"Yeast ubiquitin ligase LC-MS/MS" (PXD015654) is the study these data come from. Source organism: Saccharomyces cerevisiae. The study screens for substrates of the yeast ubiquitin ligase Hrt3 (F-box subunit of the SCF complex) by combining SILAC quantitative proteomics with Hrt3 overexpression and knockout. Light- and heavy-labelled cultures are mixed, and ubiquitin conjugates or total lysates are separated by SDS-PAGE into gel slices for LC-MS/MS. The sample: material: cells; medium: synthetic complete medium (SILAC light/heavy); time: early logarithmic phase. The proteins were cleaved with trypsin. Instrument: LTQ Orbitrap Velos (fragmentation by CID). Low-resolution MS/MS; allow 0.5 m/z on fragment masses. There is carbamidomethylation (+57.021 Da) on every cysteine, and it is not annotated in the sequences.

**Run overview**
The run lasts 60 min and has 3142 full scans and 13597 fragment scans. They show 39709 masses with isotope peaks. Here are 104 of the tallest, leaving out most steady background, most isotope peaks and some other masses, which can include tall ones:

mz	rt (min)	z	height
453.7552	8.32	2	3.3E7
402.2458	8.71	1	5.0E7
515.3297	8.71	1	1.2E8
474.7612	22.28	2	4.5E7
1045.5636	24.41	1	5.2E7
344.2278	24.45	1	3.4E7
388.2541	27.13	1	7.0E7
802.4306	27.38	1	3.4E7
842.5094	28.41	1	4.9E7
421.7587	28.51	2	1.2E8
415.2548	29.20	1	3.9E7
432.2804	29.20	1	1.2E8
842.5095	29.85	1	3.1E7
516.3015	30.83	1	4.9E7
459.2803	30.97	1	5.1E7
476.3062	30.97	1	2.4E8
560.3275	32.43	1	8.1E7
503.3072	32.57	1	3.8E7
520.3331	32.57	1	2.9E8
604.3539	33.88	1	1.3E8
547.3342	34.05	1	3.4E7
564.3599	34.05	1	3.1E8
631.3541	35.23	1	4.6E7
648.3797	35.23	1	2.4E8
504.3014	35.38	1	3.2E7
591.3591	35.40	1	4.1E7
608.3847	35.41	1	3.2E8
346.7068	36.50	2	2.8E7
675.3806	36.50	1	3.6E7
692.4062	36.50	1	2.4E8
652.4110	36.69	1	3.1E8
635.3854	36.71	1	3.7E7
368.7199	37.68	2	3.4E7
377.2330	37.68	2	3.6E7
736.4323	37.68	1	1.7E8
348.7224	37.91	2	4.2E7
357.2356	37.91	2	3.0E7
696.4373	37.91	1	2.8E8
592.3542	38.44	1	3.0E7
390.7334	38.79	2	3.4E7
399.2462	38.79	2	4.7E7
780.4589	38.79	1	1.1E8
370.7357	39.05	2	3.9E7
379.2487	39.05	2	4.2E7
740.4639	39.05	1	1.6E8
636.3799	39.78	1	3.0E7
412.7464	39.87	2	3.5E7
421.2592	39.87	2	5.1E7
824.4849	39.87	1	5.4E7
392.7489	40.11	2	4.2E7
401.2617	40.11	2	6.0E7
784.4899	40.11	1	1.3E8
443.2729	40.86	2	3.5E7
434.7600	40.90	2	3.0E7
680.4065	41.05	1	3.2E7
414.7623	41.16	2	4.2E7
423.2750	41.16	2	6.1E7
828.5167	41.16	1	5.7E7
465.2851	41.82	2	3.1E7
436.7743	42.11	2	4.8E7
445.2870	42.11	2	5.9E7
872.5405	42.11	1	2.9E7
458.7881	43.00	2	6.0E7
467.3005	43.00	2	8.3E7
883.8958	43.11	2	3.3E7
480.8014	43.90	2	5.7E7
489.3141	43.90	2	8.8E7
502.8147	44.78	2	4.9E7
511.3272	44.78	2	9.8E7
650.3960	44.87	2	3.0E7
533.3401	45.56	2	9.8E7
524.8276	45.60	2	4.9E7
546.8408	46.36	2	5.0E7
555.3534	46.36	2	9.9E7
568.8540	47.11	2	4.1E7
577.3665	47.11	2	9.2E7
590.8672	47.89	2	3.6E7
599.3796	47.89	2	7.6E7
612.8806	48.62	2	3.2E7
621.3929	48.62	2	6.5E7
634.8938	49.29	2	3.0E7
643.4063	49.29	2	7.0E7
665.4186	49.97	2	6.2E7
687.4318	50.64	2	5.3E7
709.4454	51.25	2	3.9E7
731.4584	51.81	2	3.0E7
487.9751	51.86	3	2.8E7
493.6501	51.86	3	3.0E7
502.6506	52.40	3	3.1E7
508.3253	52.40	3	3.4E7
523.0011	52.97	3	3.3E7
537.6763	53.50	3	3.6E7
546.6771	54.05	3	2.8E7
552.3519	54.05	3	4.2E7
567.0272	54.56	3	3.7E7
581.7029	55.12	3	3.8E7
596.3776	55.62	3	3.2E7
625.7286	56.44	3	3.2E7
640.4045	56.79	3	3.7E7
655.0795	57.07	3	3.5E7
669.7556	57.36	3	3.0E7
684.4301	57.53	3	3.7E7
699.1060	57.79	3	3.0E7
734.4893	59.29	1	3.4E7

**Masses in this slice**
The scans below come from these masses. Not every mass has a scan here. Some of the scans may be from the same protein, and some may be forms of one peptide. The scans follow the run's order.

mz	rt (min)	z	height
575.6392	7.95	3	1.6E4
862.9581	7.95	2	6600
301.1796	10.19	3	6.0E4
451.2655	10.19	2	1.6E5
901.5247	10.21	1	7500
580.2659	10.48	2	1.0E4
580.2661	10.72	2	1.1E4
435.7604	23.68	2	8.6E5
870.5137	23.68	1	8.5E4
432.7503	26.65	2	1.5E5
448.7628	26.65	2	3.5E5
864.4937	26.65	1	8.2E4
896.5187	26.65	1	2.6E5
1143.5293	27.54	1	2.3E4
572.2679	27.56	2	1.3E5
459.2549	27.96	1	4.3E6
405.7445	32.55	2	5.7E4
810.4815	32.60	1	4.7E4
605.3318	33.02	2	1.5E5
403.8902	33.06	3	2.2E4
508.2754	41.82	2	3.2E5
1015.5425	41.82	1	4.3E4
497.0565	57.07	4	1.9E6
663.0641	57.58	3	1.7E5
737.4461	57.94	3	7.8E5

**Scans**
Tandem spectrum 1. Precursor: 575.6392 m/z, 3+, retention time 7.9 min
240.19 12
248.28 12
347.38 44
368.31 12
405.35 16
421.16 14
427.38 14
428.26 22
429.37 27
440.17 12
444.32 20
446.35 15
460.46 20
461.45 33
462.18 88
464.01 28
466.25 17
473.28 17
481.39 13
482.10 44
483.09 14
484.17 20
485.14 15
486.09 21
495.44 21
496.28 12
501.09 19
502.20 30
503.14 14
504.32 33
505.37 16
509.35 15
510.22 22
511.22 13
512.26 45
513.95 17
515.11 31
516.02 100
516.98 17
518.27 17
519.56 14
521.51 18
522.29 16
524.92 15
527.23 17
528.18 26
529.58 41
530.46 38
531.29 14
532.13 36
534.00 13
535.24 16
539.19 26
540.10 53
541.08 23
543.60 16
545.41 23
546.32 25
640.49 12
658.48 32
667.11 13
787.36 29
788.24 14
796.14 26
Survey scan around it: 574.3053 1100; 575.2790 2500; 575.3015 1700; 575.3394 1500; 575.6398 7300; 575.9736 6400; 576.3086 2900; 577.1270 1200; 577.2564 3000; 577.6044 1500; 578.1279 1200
Candidate peptides: {"K[Label:13C(6)]EEAK[Label:13C(6)]PAATETETSSK[Label:13C(6)]": "very high, 98%"}
Peaks accounted for:
240.19 12 y2+
248.28 12 ?
347.38 44 ?
368.31 12 ?
405.35 16 ?
421.16 14 ?
427.38 14 ?
428.26 22 y4+
429.37 27 ?
440.17 12 ?
444.32 20 ?
446.35 15 ?
460.46 20 ?
461.45 33 ?
462.18 88 ?
464.01 28 ?
466.25 17 ?
473.28 17 ?
481.39 13 ?
482.10 44 ?
483.09 14 ?
484.17 20 ?
485.14 15 ?
486.09 21 ?
495.44 21 ?
496.28 12 ?
501.09 19 ?
502.20 30 ?
503.14 14 ?
504.32 33 ?
505.37 16 ?
509.35 15 ?
510.22 22 ?
511.22 13 ?
512.26 45 ?
513.95 17 ?
515.11 31 ?
516.02 100 y10++
516.98 17 ?
518.27 17 ?
519.56 14 ?
521.51 18 ?
522.29 16 ?
524.92 15 ?
527.23 17 ?
528.18 26 ?
529.58 41 ?
530.46 38 ?
531.29 14 ?
532.13 36 ?
534.00 13 ?
535.24 16 ?
539.19 26 ?
540.10 53 ?
541.08 23 ?
543.60 16 ?
545.41 23 ?
546.32 25 ?
640.49 12 ?
658.48 32 y6+
667.11 13 y13++
787.36 29 y7+
788.24 14 y7+ iso1
796.14 26 y15++

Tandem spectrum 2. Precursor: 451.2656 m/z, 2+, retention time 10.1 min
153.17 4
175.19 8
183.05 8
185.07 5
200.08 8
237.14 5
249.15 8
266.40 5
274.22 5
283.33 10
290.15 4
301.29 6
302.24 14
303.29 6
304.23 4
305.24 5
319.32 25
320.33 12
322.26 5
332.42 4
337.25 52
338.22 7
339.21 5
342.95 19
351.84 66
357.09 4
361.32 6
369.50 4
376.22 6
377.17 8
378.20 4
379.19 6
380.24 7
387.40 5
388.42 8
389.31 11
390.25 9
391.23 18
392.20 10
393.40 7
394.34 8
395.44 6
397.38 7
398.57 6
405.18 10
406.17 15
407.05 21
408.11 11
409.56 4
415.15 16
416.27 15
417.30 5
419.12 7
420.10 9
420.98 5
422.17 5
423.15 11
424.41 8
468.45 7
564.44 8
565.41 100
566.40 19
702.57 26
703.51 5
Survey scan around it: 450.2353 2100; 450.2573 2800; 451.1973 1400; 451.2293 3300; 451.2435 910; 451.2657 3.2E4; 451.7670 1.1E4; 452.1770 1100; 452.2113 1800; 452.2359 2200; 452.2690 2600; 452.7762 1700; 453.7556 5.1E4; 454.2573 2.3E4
Candidate peptides: {"AQHPAIVR[Label:13C(6)15N(4)]": "very high, 98%"}
Peaks accounted for:
153.17 4 ?
175.19 8 ?
183.05 8 b2-NH3+
185.07 5 y1+
200.08 8 b2+
237.14 5 ?
249.15 8 ?
266.40 5 ?
274.22 5 ?
283.33 10 y5++
290.15 4 ?
301.29 6 ?
302.24 14 ?
303.29 6 ?
304.23 4 ?
305.24 5 ?
319.32 25 b3-H2O+
320.33 12 ?
322.26 5 ?
332.42 4 ?
337.25 52 b3+
338.22 7 ?
339.21 5 ?
342.95 19 ?
351.84 66 y6++
357.09 4 ?
361.32 6 ?
369.50 4 ?
376.22 6 ?
377.17 8 ?
378.20 4 ?
379.19 6 ?
380.24 7 ?
387.40 5 ?
388.42 8 ?
389.31 11 ?
390.25 9 ?
391.23 18 ?
392.20 10 ?
393.40 7 ?
394.34 8 ?
395.44 6 ?
397.38 7 y3+
398.57 6 ?
405.18 10 ?
406.17 15 ?
407.05 21 ?
408.11 11 ?
409.56 4 ?
415.15 16 ?
416.27 15 ?
417.30 5 ?
419.12 7 ?
420.10 9 ?
420.98 5 ?
422.17 5 ?
423.15 11 ?
424.41 8 ?
468.45 7 y4+
564.44 8 ?
565.41 100 y5+
566.40 19 y5+ iso1
702.57 26 y6+
703.51 5 y6+ iso1

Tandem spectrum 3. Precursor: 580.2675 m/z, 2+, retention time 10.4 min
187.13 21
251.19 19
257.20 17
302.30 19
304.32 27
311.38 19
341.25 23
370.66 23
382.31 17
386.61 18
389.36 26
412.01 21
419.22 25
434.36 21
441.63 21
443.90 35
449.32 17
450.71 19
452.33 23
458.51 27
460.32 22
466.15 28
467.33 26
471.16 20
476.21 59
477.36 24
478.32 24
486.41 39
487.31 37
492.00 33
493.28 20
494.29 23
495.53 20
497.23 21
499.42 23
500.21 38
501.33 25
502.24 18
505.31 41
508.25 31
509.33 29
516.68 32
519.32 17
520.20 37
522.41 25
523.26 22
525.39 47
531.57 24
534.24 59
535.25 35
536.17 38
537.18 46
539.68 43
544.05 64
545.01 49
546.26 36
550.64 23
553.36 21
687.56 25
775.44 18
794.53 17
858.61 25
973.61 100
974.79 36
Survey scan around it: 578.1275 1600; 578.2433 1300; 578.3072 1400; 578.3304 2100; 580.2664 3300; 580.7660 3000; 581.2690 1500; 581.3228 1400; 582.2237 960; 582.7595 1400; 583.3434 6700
Candidate peptides: {"SVDSAM[Oxidation]DAVDK[Label:13C(6)]": "high, 95%"}
Peaks accounted for:
187.13 21 b2+
251.19 19 y2-NH3+
257.20 17 ?
302.30 19 b3+
304.32 27 ?
311.38 19 ?
341.25 23 ?
370.66 23 ?
382.31 17 ?
386.61 18 ?
389.36 26 b4+
412.01 21 ?
419.22 25 ?
434.36 21 ?
441.63 21 ?
443.90 35 ?
449.32 17 ?
450.71 19 ?
452.33 23 ?
458.51 27 ?
460.32 22 b5+
466.15 28 ?
467.33 26 ?
471.16 20 ?
476.21 59 ?
477.36 24 ?
478.32 24 ?
486.41 39 ?
487.31 37 ?
492.00 33 ?
493.28 20 ?
494.29 23 ?
495.53 20 ?
497.23 21 ?
499.42 23 ?
500.21 38 ?
501.33 25 ?
502.24 18 ?
505.31 41 ?
508.25 31 ?
509.33 29 ?
516.68 32 ?
519.32 17 ?
520.20 37 ?
522.41 25 ?
523.26 22 ?
525.39 47 ?
531.57 24 ?
534.24 59 ?
535.25 35 ?
536.17 38 ?
537.18 46 ?
539.68 43 ?
544.05 64 ?
545.01 49 ?
546.26 36 ?
550.64 23 ?
553.36 21 y5+
687.56 25 ?
775.44 18 ?
794.53 17 ?
858.61 25 ?
973.61 100 y9+
974.79 36 y9+ iso1

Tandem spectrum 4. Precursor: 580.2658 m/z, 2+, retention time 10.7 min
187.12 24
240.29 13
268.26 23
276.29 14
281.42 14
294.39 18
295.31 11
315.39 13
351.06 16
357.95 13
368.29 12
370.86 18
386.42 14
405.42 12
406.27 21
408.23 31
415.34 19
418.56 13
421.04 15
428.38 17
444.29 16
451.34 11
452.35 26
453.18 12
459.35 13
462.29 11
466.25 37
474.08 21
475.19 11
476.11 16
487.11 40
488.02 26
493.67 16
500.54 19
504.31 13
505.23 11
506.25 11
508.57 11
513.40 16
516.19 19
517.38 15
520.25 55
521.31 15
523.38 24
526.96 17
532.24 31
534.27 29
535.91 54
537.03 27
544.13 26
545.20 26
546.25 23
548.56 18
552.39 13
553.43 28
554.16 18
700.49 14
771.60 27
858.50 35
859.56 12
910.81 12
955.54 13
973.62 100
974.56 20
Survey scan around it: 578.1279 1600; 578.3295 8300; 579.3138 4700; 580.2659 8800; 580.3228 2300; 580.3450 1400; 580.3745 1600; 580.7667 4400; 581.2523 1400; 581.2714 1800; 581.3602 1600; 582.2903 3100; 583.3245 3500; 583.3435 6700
The same precursor as scan 3 and at about the same time. Shared peaks include that scan's b2+, y5+ and y9+.
Candidate peptides: {"SVDSAM[Oxidation]DAVDK[Label:13C(6)]": "very high, 99%"}
Peaks accounted for:
187.12 24 b2+
240.29 13 ?
268.26 23 y2+
276.29 14 ?
281.42 14 ?
294.39 18 ?
295.31 11 ?
315.39 13 ?
351.06 16 ?
357.95 13 ?
368.29 12 ?
370.86 18 ?
386.42 14 y7++
405.42 12 ?
406.27 21 ?
408.23 31 ?
415.34 19 ?
418.56 13 ?
421.04 15 ?
428.38 17 ?
444.29 16 ?
451.34 11 ?
452.35 26 ?
453.18 12 ?
459.35 13 ?
462.29 11 ?
466.25 37 ?
474.08 21 ?
475.19 11 ?
476.11 16 ?
487.11 40 y9++
488.02 26 ?
493.67 16 ?
500.54 19 ?
504.31 13 ?
505.23 11 ?
506.25 11 ?
508.57 11 ?
513.40 16 ?
516.19 19 ?
517.38 15 ?
520.25 55 ?
521.31 15 ?
523.38 24 ?
526.96 17 ?
532.24 31 ?
534.27 29 ?
535.91 54 ?
537.03 27 ?
544.13 26 ?
545.20 26 ?
546.25 23 ?
548.56 18 ?
552.39 13 ?
553.43 28 y5+
554.16 18 ?
700.49 14 y6+
771.60 27 y7+
858.50 35 y8+
859.56 12 y8+ iso1
910.81 12 ?
955.54 13 y9-H2O+
973.62 100 y9+
974.56 20 y9+ iso1

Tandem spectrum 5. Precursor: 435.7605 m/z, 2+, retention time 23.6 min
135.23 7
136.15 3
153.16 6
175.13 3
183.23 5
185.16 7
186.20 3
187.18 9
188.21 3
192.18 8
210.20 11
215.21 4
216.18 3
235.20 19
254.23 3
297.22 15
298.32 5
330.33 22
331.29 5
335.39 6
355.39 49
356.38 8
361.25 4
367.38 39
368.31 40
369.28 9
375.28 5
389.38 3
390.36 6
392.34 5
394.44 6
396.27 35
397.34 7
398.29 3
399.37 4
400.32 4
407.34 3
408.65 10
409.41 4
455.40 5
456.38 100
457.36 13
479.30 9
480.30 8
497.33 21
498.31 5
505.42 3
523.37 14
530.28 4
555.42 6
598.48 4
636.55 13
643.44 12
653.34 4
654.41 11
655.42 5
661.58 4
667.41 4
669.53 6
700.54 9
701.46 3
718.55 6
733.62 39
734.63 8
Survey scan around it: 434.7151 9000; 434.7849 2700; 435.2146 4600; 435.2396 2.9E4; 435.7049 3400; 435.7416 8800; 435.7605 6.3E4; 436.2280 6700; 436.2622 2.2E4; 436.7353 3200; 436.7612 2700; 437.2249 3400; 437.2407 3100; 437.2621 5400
Candidate peptides: {"HPLEALGK[Label:13C(6)]": "very high, 99%"}
Peaks accounted for:
135.23 7 y1-H2O+
136.15 3 ?
153.16 6 y1+
175.13 3 ?
183.23 5 ?
185.16 7 ?
186.20 3 ?
187.18 9 ?
188.21 3 ?
192.18 8 y2-H2O+
210.20 11 y2+
215.21 4 ?
216.18 3 ?
235.20 19 b2+
254.23 3 ?
297.22 15 ?
298.32 5 ?
330.33 22 b3-H2O+
331.29 5 ?
335.39 6 ?
355.39 49 ?
356.38 8 ?
361.25 4 ?
367.38 39 y7++
368.31 40 ?
369.28 9 ?
375.28 5 ?
389.38 3 ?
390.36 6 ?
392.34 5 ?
394.44 6 y4+
396.27 35 ?
397.34 7 ?
398.29 3 ?
399.37 4 ?
400.32 4 ?
407.34 3 ?
408.65 10 ?
409.41 4 ?
455.40 5 ?
456.38 100 ?
457.36 13 ?
479.30 9 ?
480.30 8 ?
497.33 21 ?
498.31 5 ?
505.42 3 y5-H2O+
523.37 14 y5+
530.28 4 b5-H2O+
555.42 6 ?
598.48 4 ?
636.55 13 y6+
643.44 12 b6-H2O+
653.34 4 ?
654.41 11 ?
655.42 5 ?
661.58 4 b6+
667.41 4 ?
669.53 6 ?
700.54 9 b7-H2O+
701.46 3 b7-H2O+ iso1
718.55 6 b7+
733.62 39 y7+
734.63 8 y7+ iso1

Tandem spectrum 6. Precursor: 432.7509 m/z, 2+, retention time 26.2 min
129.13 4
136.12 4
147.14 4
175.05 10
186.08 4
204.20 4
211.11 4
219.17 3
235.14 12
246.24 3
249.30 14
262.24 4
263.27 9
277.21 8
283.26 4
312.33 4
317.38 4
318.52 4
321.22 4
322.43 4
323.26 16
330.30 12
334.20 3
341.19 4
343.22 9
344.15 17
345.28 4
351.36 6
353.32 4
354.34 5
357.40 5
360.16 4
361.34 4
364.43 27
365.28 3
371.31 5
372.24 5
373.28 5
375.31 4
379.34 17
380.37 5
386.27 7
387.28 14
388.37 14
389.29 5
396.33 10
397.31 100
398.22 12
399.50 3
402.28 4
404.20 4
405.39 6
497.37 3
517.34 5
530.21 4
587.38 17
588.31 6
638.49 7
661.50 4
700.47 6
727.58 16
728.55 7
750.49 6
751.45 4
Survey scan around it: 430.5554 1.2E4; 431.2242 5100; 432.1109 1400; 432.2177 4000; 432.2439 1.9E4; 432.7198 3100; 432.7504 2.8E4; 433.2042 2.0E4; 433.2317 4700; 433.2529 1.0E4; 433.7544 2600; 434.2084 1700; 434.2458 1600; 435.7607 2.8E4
Against scan 5, the neutral mass is about 6.02 Da lighter. Recurring here: scan 5's b2+ and b6+. Shifted by that mass, divided by the ion's charge: that scan's y1+ to 147.14, y2+ to 204.20, y5+ to 517.34, y7+ to 727.58, y7++ to 364.43.
Candidate peptides: {"HPLEALGK": "very high, 99%"}
Peaks accounted for:
129.13 4 ?
136.12 4 ?
147.14 4 y1+
175.05 10 ?
186.08 4 ?
204.20 4 y2+
211.11 4 ?
219.17 3 ?
235.14 12 b2+
246.24 3 ?
249.30 14 ?
262.24 4 ?
263.27 9 ?
277.21 8 ?
283.26 4 ?
312.33 4 ?
317.38 4 y3+
318.52 4 ?
321.22 4 ?
322.43 4 ?
323.26 16 ?
330.30 12 b3-H2O+
334.20 3 ?
341.19 4 ?
343.22 9 ?
344.15 17 ?
345.28 4 ?
351.36 6 ?
353.32 4 ?
354.34 5 ?
357.40 5 ?
360.16 4 ?
361.34 4 ?
364.43 27 y7++
365.28 3 ?
371.31 5 y4-NH3+
372.24 5 ?
373.28 5 ?
375.31 4 ?
379.34 17 ?
380.37 5 ?
386.27 7 ?
387.28 14 ?
388.37 14 ?
389.29 5 ?
396.33 10 ?
397.31 100 ?
398.22 12 ?
399.50 3 ?
402.28 4 ?
404.20 4 ?
405.39 6 ?
497.37 3 ?
517.34 5 y5+
530.21 4 ?
587.38 17 ?
588.31 6 ?
638.49 7 ?
661.50 4 b6+
700.47 6 b7-H2O+
727.58 16 y7+
728.55 7 y7+ iso1
750.49 6 ?
751.45 4 ?

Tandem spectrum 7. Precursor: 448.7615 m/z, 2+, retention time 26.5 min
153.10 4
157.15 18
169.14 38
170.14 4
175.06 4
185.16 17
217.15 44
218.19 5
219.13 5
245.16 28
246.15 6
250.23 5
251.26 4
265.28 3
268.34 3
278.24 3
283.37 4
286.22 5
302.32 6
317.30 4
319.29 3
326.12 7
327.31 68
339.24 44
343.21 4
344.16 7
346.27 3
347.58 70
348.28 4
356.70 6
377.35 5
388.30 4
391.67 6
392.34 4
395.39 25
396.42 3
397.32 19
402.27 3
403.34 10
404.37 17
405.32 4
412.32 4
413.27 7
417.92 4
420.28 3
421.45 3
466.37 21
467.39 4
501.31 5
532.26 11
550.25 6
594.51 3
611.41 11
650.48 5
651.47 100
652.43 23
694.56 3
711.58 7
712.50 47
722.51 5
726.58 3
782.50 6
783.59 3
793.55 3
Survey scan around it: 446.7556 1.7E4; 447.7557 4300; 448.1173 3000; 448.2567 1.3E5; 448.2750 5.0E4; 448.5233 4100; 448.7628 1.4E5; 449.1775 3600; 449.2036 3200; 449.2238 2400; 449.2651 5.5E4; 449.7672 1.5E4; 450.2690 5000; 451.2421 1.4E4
Candidate peptides: {"ALTYTPPK[Label:13C(6)]": "very high, 99%"}
Peaks accounted for:
153.10 4 y1+
157.15 18 a2+
169.14 38 ?
170.14 4 ?
175.06 4 ?
185.16 17 b2+
217.15 44 ?
218.19 5 ?
219.13 5 ?
245.16 28 ?
246.15 6 ?
250.23 5 y2+
251.26 4 ?
265.28 3 ?
268.34 3 b3-H2O+
278.24 3 ?
283.37 4 ?
286.22 5 b3+
302.32 6 ?
317.30 4 ?
319.29 3 ?
326.12 7 ?
327.31 68 ?
339.24 44 ?
343.21 4 ?
344.16 7 ?
346.27 3 ?
347.58 70 y3+
348.28 4 ?
356.70 6 ?
377.35 5 ?
388.30 4 ?
391.67 6 ?
392.34 4 ?
395.39 25 ?
396.42 3 ?
397.32 19 ?
402.27 3 ?
403.34 10 ?
404.37 17 y7-H2O++
405.32 4 ?
412.32 4 ?
413.27 7 ?
417.92 4 ?
420.28 3 ?
421.45 3 ?
466.37 21 ?
467.39 4 ?
501.31 5 ?
532.26 11 b5-H2O+
550.25 6 b5+
594.51 3 ?
611.41 11 y5+
650.48 5 ?
651.47 100 ?
652.43 23 ?
694.56 3 ?
711.58 7 ?
712.50 47 y6+
722.51 5 ?
726.58 3 ?
782.50 6 ?
783.59 3 ?
793.55 3 ?

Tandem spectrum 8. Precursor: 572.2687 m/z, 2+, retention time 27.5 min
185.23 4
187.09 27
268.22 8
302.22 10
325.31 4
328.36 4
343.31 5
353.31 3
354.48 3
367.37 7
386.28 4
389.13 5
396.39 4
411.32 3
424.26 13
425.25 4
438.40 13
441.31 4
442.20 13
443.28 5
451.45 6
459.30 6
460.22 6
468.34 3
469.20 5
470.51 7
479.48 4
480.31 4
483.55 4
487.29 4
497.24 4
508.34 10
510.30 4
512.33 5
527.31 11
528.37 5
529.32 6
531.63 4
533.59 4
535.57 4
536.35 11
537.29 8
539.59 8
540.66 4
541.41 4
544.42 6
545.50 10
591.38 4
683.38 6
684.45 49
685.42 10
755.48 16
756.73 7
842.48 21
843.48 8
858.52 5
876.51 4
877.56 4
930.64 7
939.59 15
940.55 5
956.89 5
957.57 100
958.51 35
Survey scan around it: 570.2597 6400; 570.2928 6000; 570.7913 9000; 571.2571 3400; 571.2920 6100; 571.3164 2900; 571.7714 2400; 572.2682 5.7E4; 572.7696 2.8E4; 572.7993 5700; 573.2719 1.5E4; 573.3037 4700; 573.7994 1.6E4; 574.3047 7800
Relative to scan 4, this peptide measures about 15.99 Da lighter. The peaks in common include scan 4's b2+ and y2+. Moved by the same mass: that scan's y6+ to 684.45, y7+ to 755.48, y8+ to 842.48, y9+ to 957.57.
Candidate peptides: {"SVDSAMDAVDK[Label:13C(6)]": "very high, 99%"}
Peaks accounted for:
185.23 4 ?
187.09 27 b2+
268.22 8 y2+
302.22 10 b3+
325.31 4 ?
328.36 4 ?
343.31 5 ?
353.31 3 ?
354.48 3 ?
367.37 7 y3+
386.28 4 ?
389.13 5 ?
396.39 4 ?
411.32 3 ?
424.26 13 ?
425.25 4 ?
438.40 13 y4+
441.31 4 ?
442.20 13 b5-H2O+
443.28 5 ?
451.45 6 ?
459.30 6 ?
460.22 6 b5+
468.34 3 ?
469.20 5 ?
470.51 7 ?
479.48 4 ?
480.31 4 ?
483.55 4 ?
487.29 4 ?
497.24 4 ?
508.34 10 ?
510.30 4 ?
512.33 5 ?
527.31 11 ?
528.37 5 ?
529.32 6 ?
531.63 4 ?
533.59 4 ?
535.57 4 ?
536.35 11 y5-NH3+
537.29 8 ?
539.59 8 ?
540.66 4 ?
541.41 4 ?
544.42 6 ?
545.50 10 ?
591.38 4 b6+
683.38 6 ?
684.45 49 y6+
685.42 10 y6+ iso1
755.48 16 y7+
756.73 7 ?
842.48 21 y8+
843.48 8 y8+ iso1
858.52 5 b9-H2O+
876.51 4 b9+
877.56 4 ?
930.64 7 ?
939.59 15 y9-H2O+
940.55 5 ?
956.89 5 ?
957.57 100 y9+
958.51 35 y9+ iso1

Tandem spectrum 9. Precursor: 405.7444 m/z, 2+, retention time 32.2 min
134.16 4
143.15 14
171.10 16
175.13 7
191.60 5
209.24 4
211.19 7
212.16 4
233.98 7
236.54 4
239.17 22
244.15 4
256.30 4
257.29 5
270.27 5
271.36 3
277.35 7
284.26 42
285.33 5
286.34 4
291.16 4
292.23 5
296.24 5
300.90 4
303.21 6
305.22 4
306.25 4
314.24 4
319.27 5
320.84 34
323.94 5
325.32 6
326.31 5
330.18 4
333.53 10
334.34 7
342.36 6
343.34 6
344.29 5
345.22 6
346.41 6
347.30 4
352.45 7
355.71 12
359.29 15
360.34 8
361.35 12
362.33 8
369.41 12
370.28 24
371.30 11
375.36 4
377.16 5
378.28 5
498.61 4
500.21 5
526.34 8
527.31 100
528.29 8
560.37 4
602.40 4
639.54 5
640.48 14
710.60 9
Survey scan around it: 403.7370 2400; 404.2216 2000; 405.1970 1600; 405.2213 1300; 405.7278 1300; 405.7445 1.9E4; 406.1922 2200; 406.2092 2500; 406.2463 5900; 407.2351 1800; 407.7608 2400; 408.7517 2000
Candidate peptides: {"GLIPYNK[Label:13C(6)]": "high, 90%"}
Peaks accounted for:
134.16 4 ?
143.15 14 a2+
171.10 16 b2+
175.13 7 ?
191.60 5 ?
209.24 4 ?
211.19 7 ?
212.16 4 ?
233.98 7 ?
236.54 4 ?
239.17 22 ?
244.15 4 ?
256.30 4 a3+
257.29 5 ?
270.27 5 ?
271.36 3 ?
277.35 7 ?
284.26 42 b3+
285.33 5 ?
286.34 4 ?
291.16 4 ?
292.23 5 ?
296.24 5 ?
300.90 4 ?
303.21 6 ?
305.22 4 ?
306.25 4 ?
314.24 4 ?
319.27 5 ?
320.84 34 y5++
323.94 5 ?
325.32 6 ?
326.31 5 ?
330.18 4 ?
333.53 10 ?
334.34 7 ?
342.36 6 ?
343.34 6 ?
344.29 5 ?
345.22 6 ?
346.41 6 ?
347.30 4 ?
352.45 7 ?
355.71 12 ?
359.29 15 ?
360.34 8 ?
361.35 12 ?
362.33 8 ?
369.41 12 ?
370.28 24 ?
371.30 11 ?
375.36 4 ?
377.16 5 ?
378.28 5 ?
498.61 4 ?
500.21 5 ?
526.34 8 b5-H2O+
527.31 100 y4+
528.29 8 y4+ iso1
560.37 4 ?
602.40 4 ?
639.54 5 ?
640.48 14 y5+
710.60 9 ?

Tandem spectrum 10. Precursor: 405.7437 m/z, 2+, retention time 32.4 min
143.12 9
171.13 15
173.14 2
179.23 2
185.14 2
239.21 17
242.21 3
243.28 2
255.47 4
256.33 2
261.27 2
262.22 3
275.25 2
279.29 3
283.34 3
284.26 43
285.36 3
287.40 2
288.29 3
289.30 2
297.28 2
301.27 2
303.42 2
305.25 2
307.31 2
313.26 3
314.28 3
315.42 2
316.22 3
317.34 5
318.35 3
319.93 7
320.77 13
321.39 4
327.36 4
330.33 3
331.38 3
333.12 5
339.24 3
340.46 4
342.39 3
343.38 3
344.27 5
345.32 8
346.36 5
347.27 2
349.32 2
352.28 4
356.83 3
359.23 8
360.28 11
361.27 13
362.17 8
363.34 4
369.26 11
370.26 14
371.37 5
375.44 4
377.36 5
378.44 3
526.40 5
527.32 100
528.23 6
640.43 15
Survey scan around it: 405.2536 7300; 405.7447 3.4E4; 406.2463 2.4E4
The same precursor as scan 9 and at about the same time. Recurring here: that scan's b2+, b3+, y4+, y5+ and y5++.
Candidate peptides: {"GLIPYNK[Label:13C(6)]": "high, 85%"}
Peaks accounted for:
143.12 9 a2+
171.13 15 b2+
173.14 2 ?
179.23 2 ?
185.14 2 ?
239.21 17 ?
242.21 3 ?
243.28 2 ?
255.47 4 ?
256.33 2 ?
261.27 2 ?
262.22 3 ?
275.25 2 ?
279.29 3 ?
283.34 3 ?
284.26 43 b3+
285.36 3 ?
287.40 2 ?
288.29 3 ?
289.30 2 ?
297.28 2 ?
301.27 2 ?
303.42 2 ?
305.25 2 ?
307.31 2 ?
313.26 3 ?
314.28 3 ?
315.42 2 ?
316.22 3 ?
317.34 5 ?
318.35 3 ?
319.93 7 ?
320.77 13 y5++
321.39 4 ?
327.36 4 ?
330.33 3 ?
331.38 3 ?
333.12 5 ?
339.24 3 ?
340.46 4 ?
342.39 3 ?
343.38 3 ?
344.27 5 ?
345.32 8 ?
346.36 5 ?
347.27 2 ?
349.32 2 ?
352.28 4 ?
356.83 3 ?
359.23 8 ?
360.28 11 ?
361.27 13 ?
362.17 8 ?
363.34 4 ?
369.26 11 ?
370.26 14 ?
371.37 5 ?
375.44 4 ?
377.36 5 ?
378.44 3 ?
526.40 5 b5-H2O+
527.32 100 y4+
528.23 6 y4+ iso1
640.43 15 y5+

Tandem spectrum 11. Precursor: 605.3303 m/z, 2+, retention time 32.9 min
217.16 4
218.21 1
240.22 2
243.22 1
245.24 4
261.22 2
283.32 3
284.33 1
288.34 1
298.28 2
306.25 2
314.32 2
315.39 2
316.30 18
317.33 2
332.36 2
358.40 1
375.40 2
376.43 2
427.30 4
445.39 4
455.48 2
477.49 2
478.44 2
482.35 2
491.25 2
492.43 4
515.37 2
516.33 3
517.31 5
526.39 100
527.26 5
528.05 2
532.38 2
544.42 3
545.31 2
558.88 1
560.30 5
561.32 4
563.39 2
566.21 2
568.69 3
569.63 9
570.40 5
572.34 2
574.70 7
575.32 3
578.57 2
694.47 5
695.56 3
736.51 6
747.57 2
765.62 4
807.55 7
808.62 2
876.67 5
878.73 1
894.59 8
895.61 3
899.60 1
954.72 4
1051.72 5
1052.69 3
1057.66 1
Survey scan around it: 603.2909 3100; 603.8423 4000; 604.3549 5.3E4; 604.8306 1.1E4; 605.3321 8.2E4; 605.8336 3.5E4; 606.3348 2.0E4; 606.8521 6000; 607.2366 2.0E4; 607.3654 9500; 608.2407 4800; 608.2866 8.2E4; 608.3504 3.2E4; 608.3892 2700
Candidate peptides: {"ASPFLK[Label:13C(6)]DEYK[Label:13C(6)]": "very high, 99%"}
Peaks accounted for:
217.16 4 ?
218.21 1 ?
240.22 2 ?
243.22 1 ?
245.24 4 ?
261.22 2 ?
283.32 3 ?
284.33 1 ?
288.34 1 ?
298.28 2 ?
306.25 2 ?
314.32 2 ?
315.39 2 ?
316.30 18 y2+
317.33 2 ?
332.36 2 ?
358.40 1 ?
375.40 2 ?
376.43 2 ?
427.30 4 y3-H2O+
445.39 4 y3+
455.48 2 ?
477.49 2 ?
478.44 2 ?
482.35 2 ?
491.25 2 ?
492.43 4 ?
515.37 2 ?
516.33 3 b5+
517.31 5 ?
526.39 100 y8++
527.26 5 ?
528.05 2 ?
532.38 2 ?
544.42 3 ?
545.31 2 ?
558.88 1 ?
560.30 5 y4+
561.32 4 ?
563.39 2 ?
566.21 2 ?
568.69 3 ?
569.63 9 y9++
570.40 5 ?
572.34 2 ?
574.70 7 ?
575.32 3 ?
578.57 2 ?
694.47 5 y5+
695.56 3 y5+ iso1
736.51 6 ?
747.57 2 b7-H2O+
765.62 4 b7+
807.55 7 y6+
808.62 2 y6+ iso1
876.67 5 b8-H2O+
878.73 1 ?
894.59 8 b8+
895.61 3 b8+ iso1
899.60 1 ?
954.72 4 y7+
1051.72 5 y8+
1052.69 3 y8+ iso1
1057.66 1 ?

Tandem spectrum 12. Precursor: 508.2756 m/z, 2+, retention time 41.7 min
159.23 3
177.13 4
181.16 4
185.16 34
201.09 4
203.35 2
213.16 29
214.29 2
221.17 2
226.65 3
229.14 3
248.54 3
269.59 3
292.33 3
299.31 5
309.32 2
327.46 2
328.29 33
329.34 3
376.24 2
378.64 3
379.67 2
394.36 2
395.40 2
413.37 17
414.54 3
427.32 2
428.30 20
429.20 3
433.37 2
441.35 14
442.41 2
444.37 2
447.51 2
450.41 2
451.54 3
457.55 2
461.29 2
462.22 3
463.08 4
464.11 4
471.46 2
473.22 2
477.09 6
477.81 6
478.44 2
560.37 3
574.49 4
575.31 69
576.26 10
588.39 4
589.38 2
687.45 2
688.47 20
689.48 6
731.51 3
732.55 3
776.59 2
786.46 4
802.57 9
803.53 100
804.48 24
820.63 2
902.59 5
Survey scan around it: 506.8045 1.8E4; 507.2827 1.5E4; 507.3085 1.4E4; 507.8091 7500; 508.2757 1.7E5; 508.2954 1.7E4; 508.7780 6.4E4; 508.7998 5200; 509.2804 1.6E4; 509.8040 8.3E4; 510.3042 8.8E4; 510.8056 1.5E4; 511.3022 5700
Candidate peptides: {"IVDIFENR[Label:13C(6)15N(4)]": "very high, 99%"}
Peaks accounted for:
159.23 3 ?
177.13 4 ?
181.16 4 ?
185.16 34 y1+ or a2+
201.09 4 ?
203.35 2 ?
213.16 29 b2+
214.29 2 ?
221.17 2 ?
226.65 3 ?
229.14 3 ?
248.54 3 ?
269.59 3 ?
292.33 3 ?
299.31 5 y2+
309.32 2 ?
327.46 2 ?
328.29 33 b3+
329.34 3 ?
376.24 2 ?
378.64 3 ?
379.67 2 ?
394.36 2 ?
395.40 2 ?
413.37 17 a4+
414.54 3 ?
427.32 2 ?
428.30 20 y3+
429.20 3 y3+ iso1
433.37 2 ?
441.35 14 b4+
442.41 2 b4+ iso1
444.37 2 ?
447.51 2 ?
450.41 2 ?
451.54 3 ?
457.55 2 ?
461.29 2 ?
462.22 3 ?
463.08 4 ?
464.11 4 ?
471.46 2 ?
473.22 2 ?
477.09 6 ?
477.81 6 ?
478.44 2 ?
560.37 3 ?
574.49 4 ?
575.31 69 y4+
576.26 10 y4+ iso1
588.39 4 b5+
589.38 2 b5+ iso1
687.45 2 ?
688.47 20 y5+
689.48 6 ?
731.51 3 ?
732.55 3 ?
776.59 2 ?
786.46 4 y6-NH3+
802.57 9 ?
803.53 100 y6+
804.48 24 y6+ iso1
820.63 2 ?
902.59 5 y7+

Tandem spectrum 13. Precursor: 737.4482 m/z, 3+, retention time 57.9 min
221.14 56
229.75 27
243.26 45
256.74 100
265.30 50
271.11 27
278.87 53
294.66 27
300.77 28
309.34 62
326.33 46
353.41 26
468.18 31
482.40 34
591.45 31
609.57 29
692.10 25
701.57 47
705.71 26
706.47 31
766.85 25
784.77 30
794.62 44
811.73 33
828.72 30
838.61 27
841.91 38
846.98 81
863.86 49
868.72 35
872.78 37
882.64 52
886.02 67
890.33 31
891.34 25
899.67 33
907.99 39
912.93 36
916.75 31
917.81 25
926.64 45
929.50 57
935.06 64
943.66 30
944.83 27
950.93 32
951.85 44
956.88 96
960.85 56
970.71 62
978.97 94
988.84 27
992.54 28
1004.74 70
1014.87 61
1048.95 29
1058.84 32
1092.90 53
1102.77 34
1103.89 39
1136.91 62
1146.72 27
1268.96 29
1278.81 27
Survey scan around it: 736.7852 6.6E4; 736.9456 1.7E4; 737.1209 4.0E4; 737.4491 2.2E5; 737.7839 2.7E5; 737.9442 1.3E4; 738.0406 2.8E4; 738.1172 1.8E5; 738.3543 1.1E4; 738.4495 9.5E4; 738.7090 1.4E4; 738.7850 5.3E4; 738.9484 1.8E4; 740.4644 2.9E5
Candidate peptides: not identified

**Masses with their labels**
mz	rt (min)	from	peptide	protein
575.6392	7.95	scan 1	K[Label:13C(6)]EEAK[Label:13C(6)]PAATETETSSK[Label:13C(6)]	CAM1
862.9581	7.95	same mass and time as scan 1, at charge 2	K[Label:13C(6)]EEAK[Label:13C(6)]PAATETETSSK[Label:13C(6)]	CAM1
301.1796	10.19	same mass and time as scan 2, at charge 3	AQHPAIVR[Label:13C(6)15N(4)]	CAM1
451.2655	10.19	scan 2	AQHPAIVR[Label:13C(6)15N(4)]	CAM1
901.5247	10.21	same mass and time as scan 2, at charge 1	AQHPAIVR[Label:13C(6)15N(4)]	CAM1
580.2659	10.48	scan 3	SVDSAM[Oxidation]DAVDK[Label:13C(6)]	CAM1
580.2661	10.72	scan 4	SVDSAM[Oxidation]DAVDK[Label:13C(6)]	CAM1
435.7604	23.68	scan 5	HPLEALGK[Label:13C(6)]	TEF4
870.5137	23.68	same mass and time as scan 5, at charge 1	HPLEALGK[Label:13C(6)]	TEF4
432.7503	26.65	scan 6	HPLEALGK	TEF4
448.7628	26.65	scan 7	ALTYTPPK[Label:13C(6)]	TEF4
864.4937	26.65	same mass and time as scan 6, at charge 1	HPLEALGK	TEF4
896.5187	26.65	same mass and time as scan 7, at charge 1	ALTYTPPK[Label:13C(6)]	TEF4
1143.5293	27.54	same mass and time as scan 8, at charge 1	SVDSAMDAVDK[Label:13C(6)]	CAM1
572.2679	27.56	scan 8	SVDSAMDAVDK[Label:13C(6)]	CAM1
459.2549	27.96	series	likely an ethoxylated polymer, in a series 44.026 Da apart in neutral mass	-
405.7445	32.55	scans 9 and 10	GLIPYNK[Label:13C(6)]	TEF4
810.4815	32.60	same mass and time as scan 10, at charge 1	GLIPYNK[Label:13C(6)]	TEF4
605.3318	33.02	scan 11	ASPFLK[Label:13C(6)]DEYK[Label:13C(6)]	CAM1
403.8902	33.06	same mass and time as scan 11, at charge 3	ASPFLK[Label:13C(6)]DEYK[Label:13C(6)]	CAM1
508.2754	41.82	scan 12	IVDIFENR[Label:13C(6)15N(4)]	CAM1
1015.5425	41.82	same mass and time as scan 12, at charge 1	IVDIFENR[Label:13C(6)15N(4)]	CAM1
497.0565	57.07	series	likely an ethoxylated polymer, in a series 44.026 Da apart in neutral mass	-
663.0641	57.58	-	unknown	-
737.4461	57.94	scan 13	unknown	-

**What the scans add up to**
- Scans 1, 2, 3, 4, 8, 11 and 12: 5 peptides of Elongation factor 1-gamma 1 (CAM1, P29547). These scans cover residues 128-146, 183-190, 197-206 and 237-252 of its 415 residues.
- Scans 5, 6, 7, 9 and 10: 3 peptides of Elongation factor 1-gamma 2 (TEF4, P36008). These scans cover residues 117-123, 211-218 and 253-260 of its 412 residues.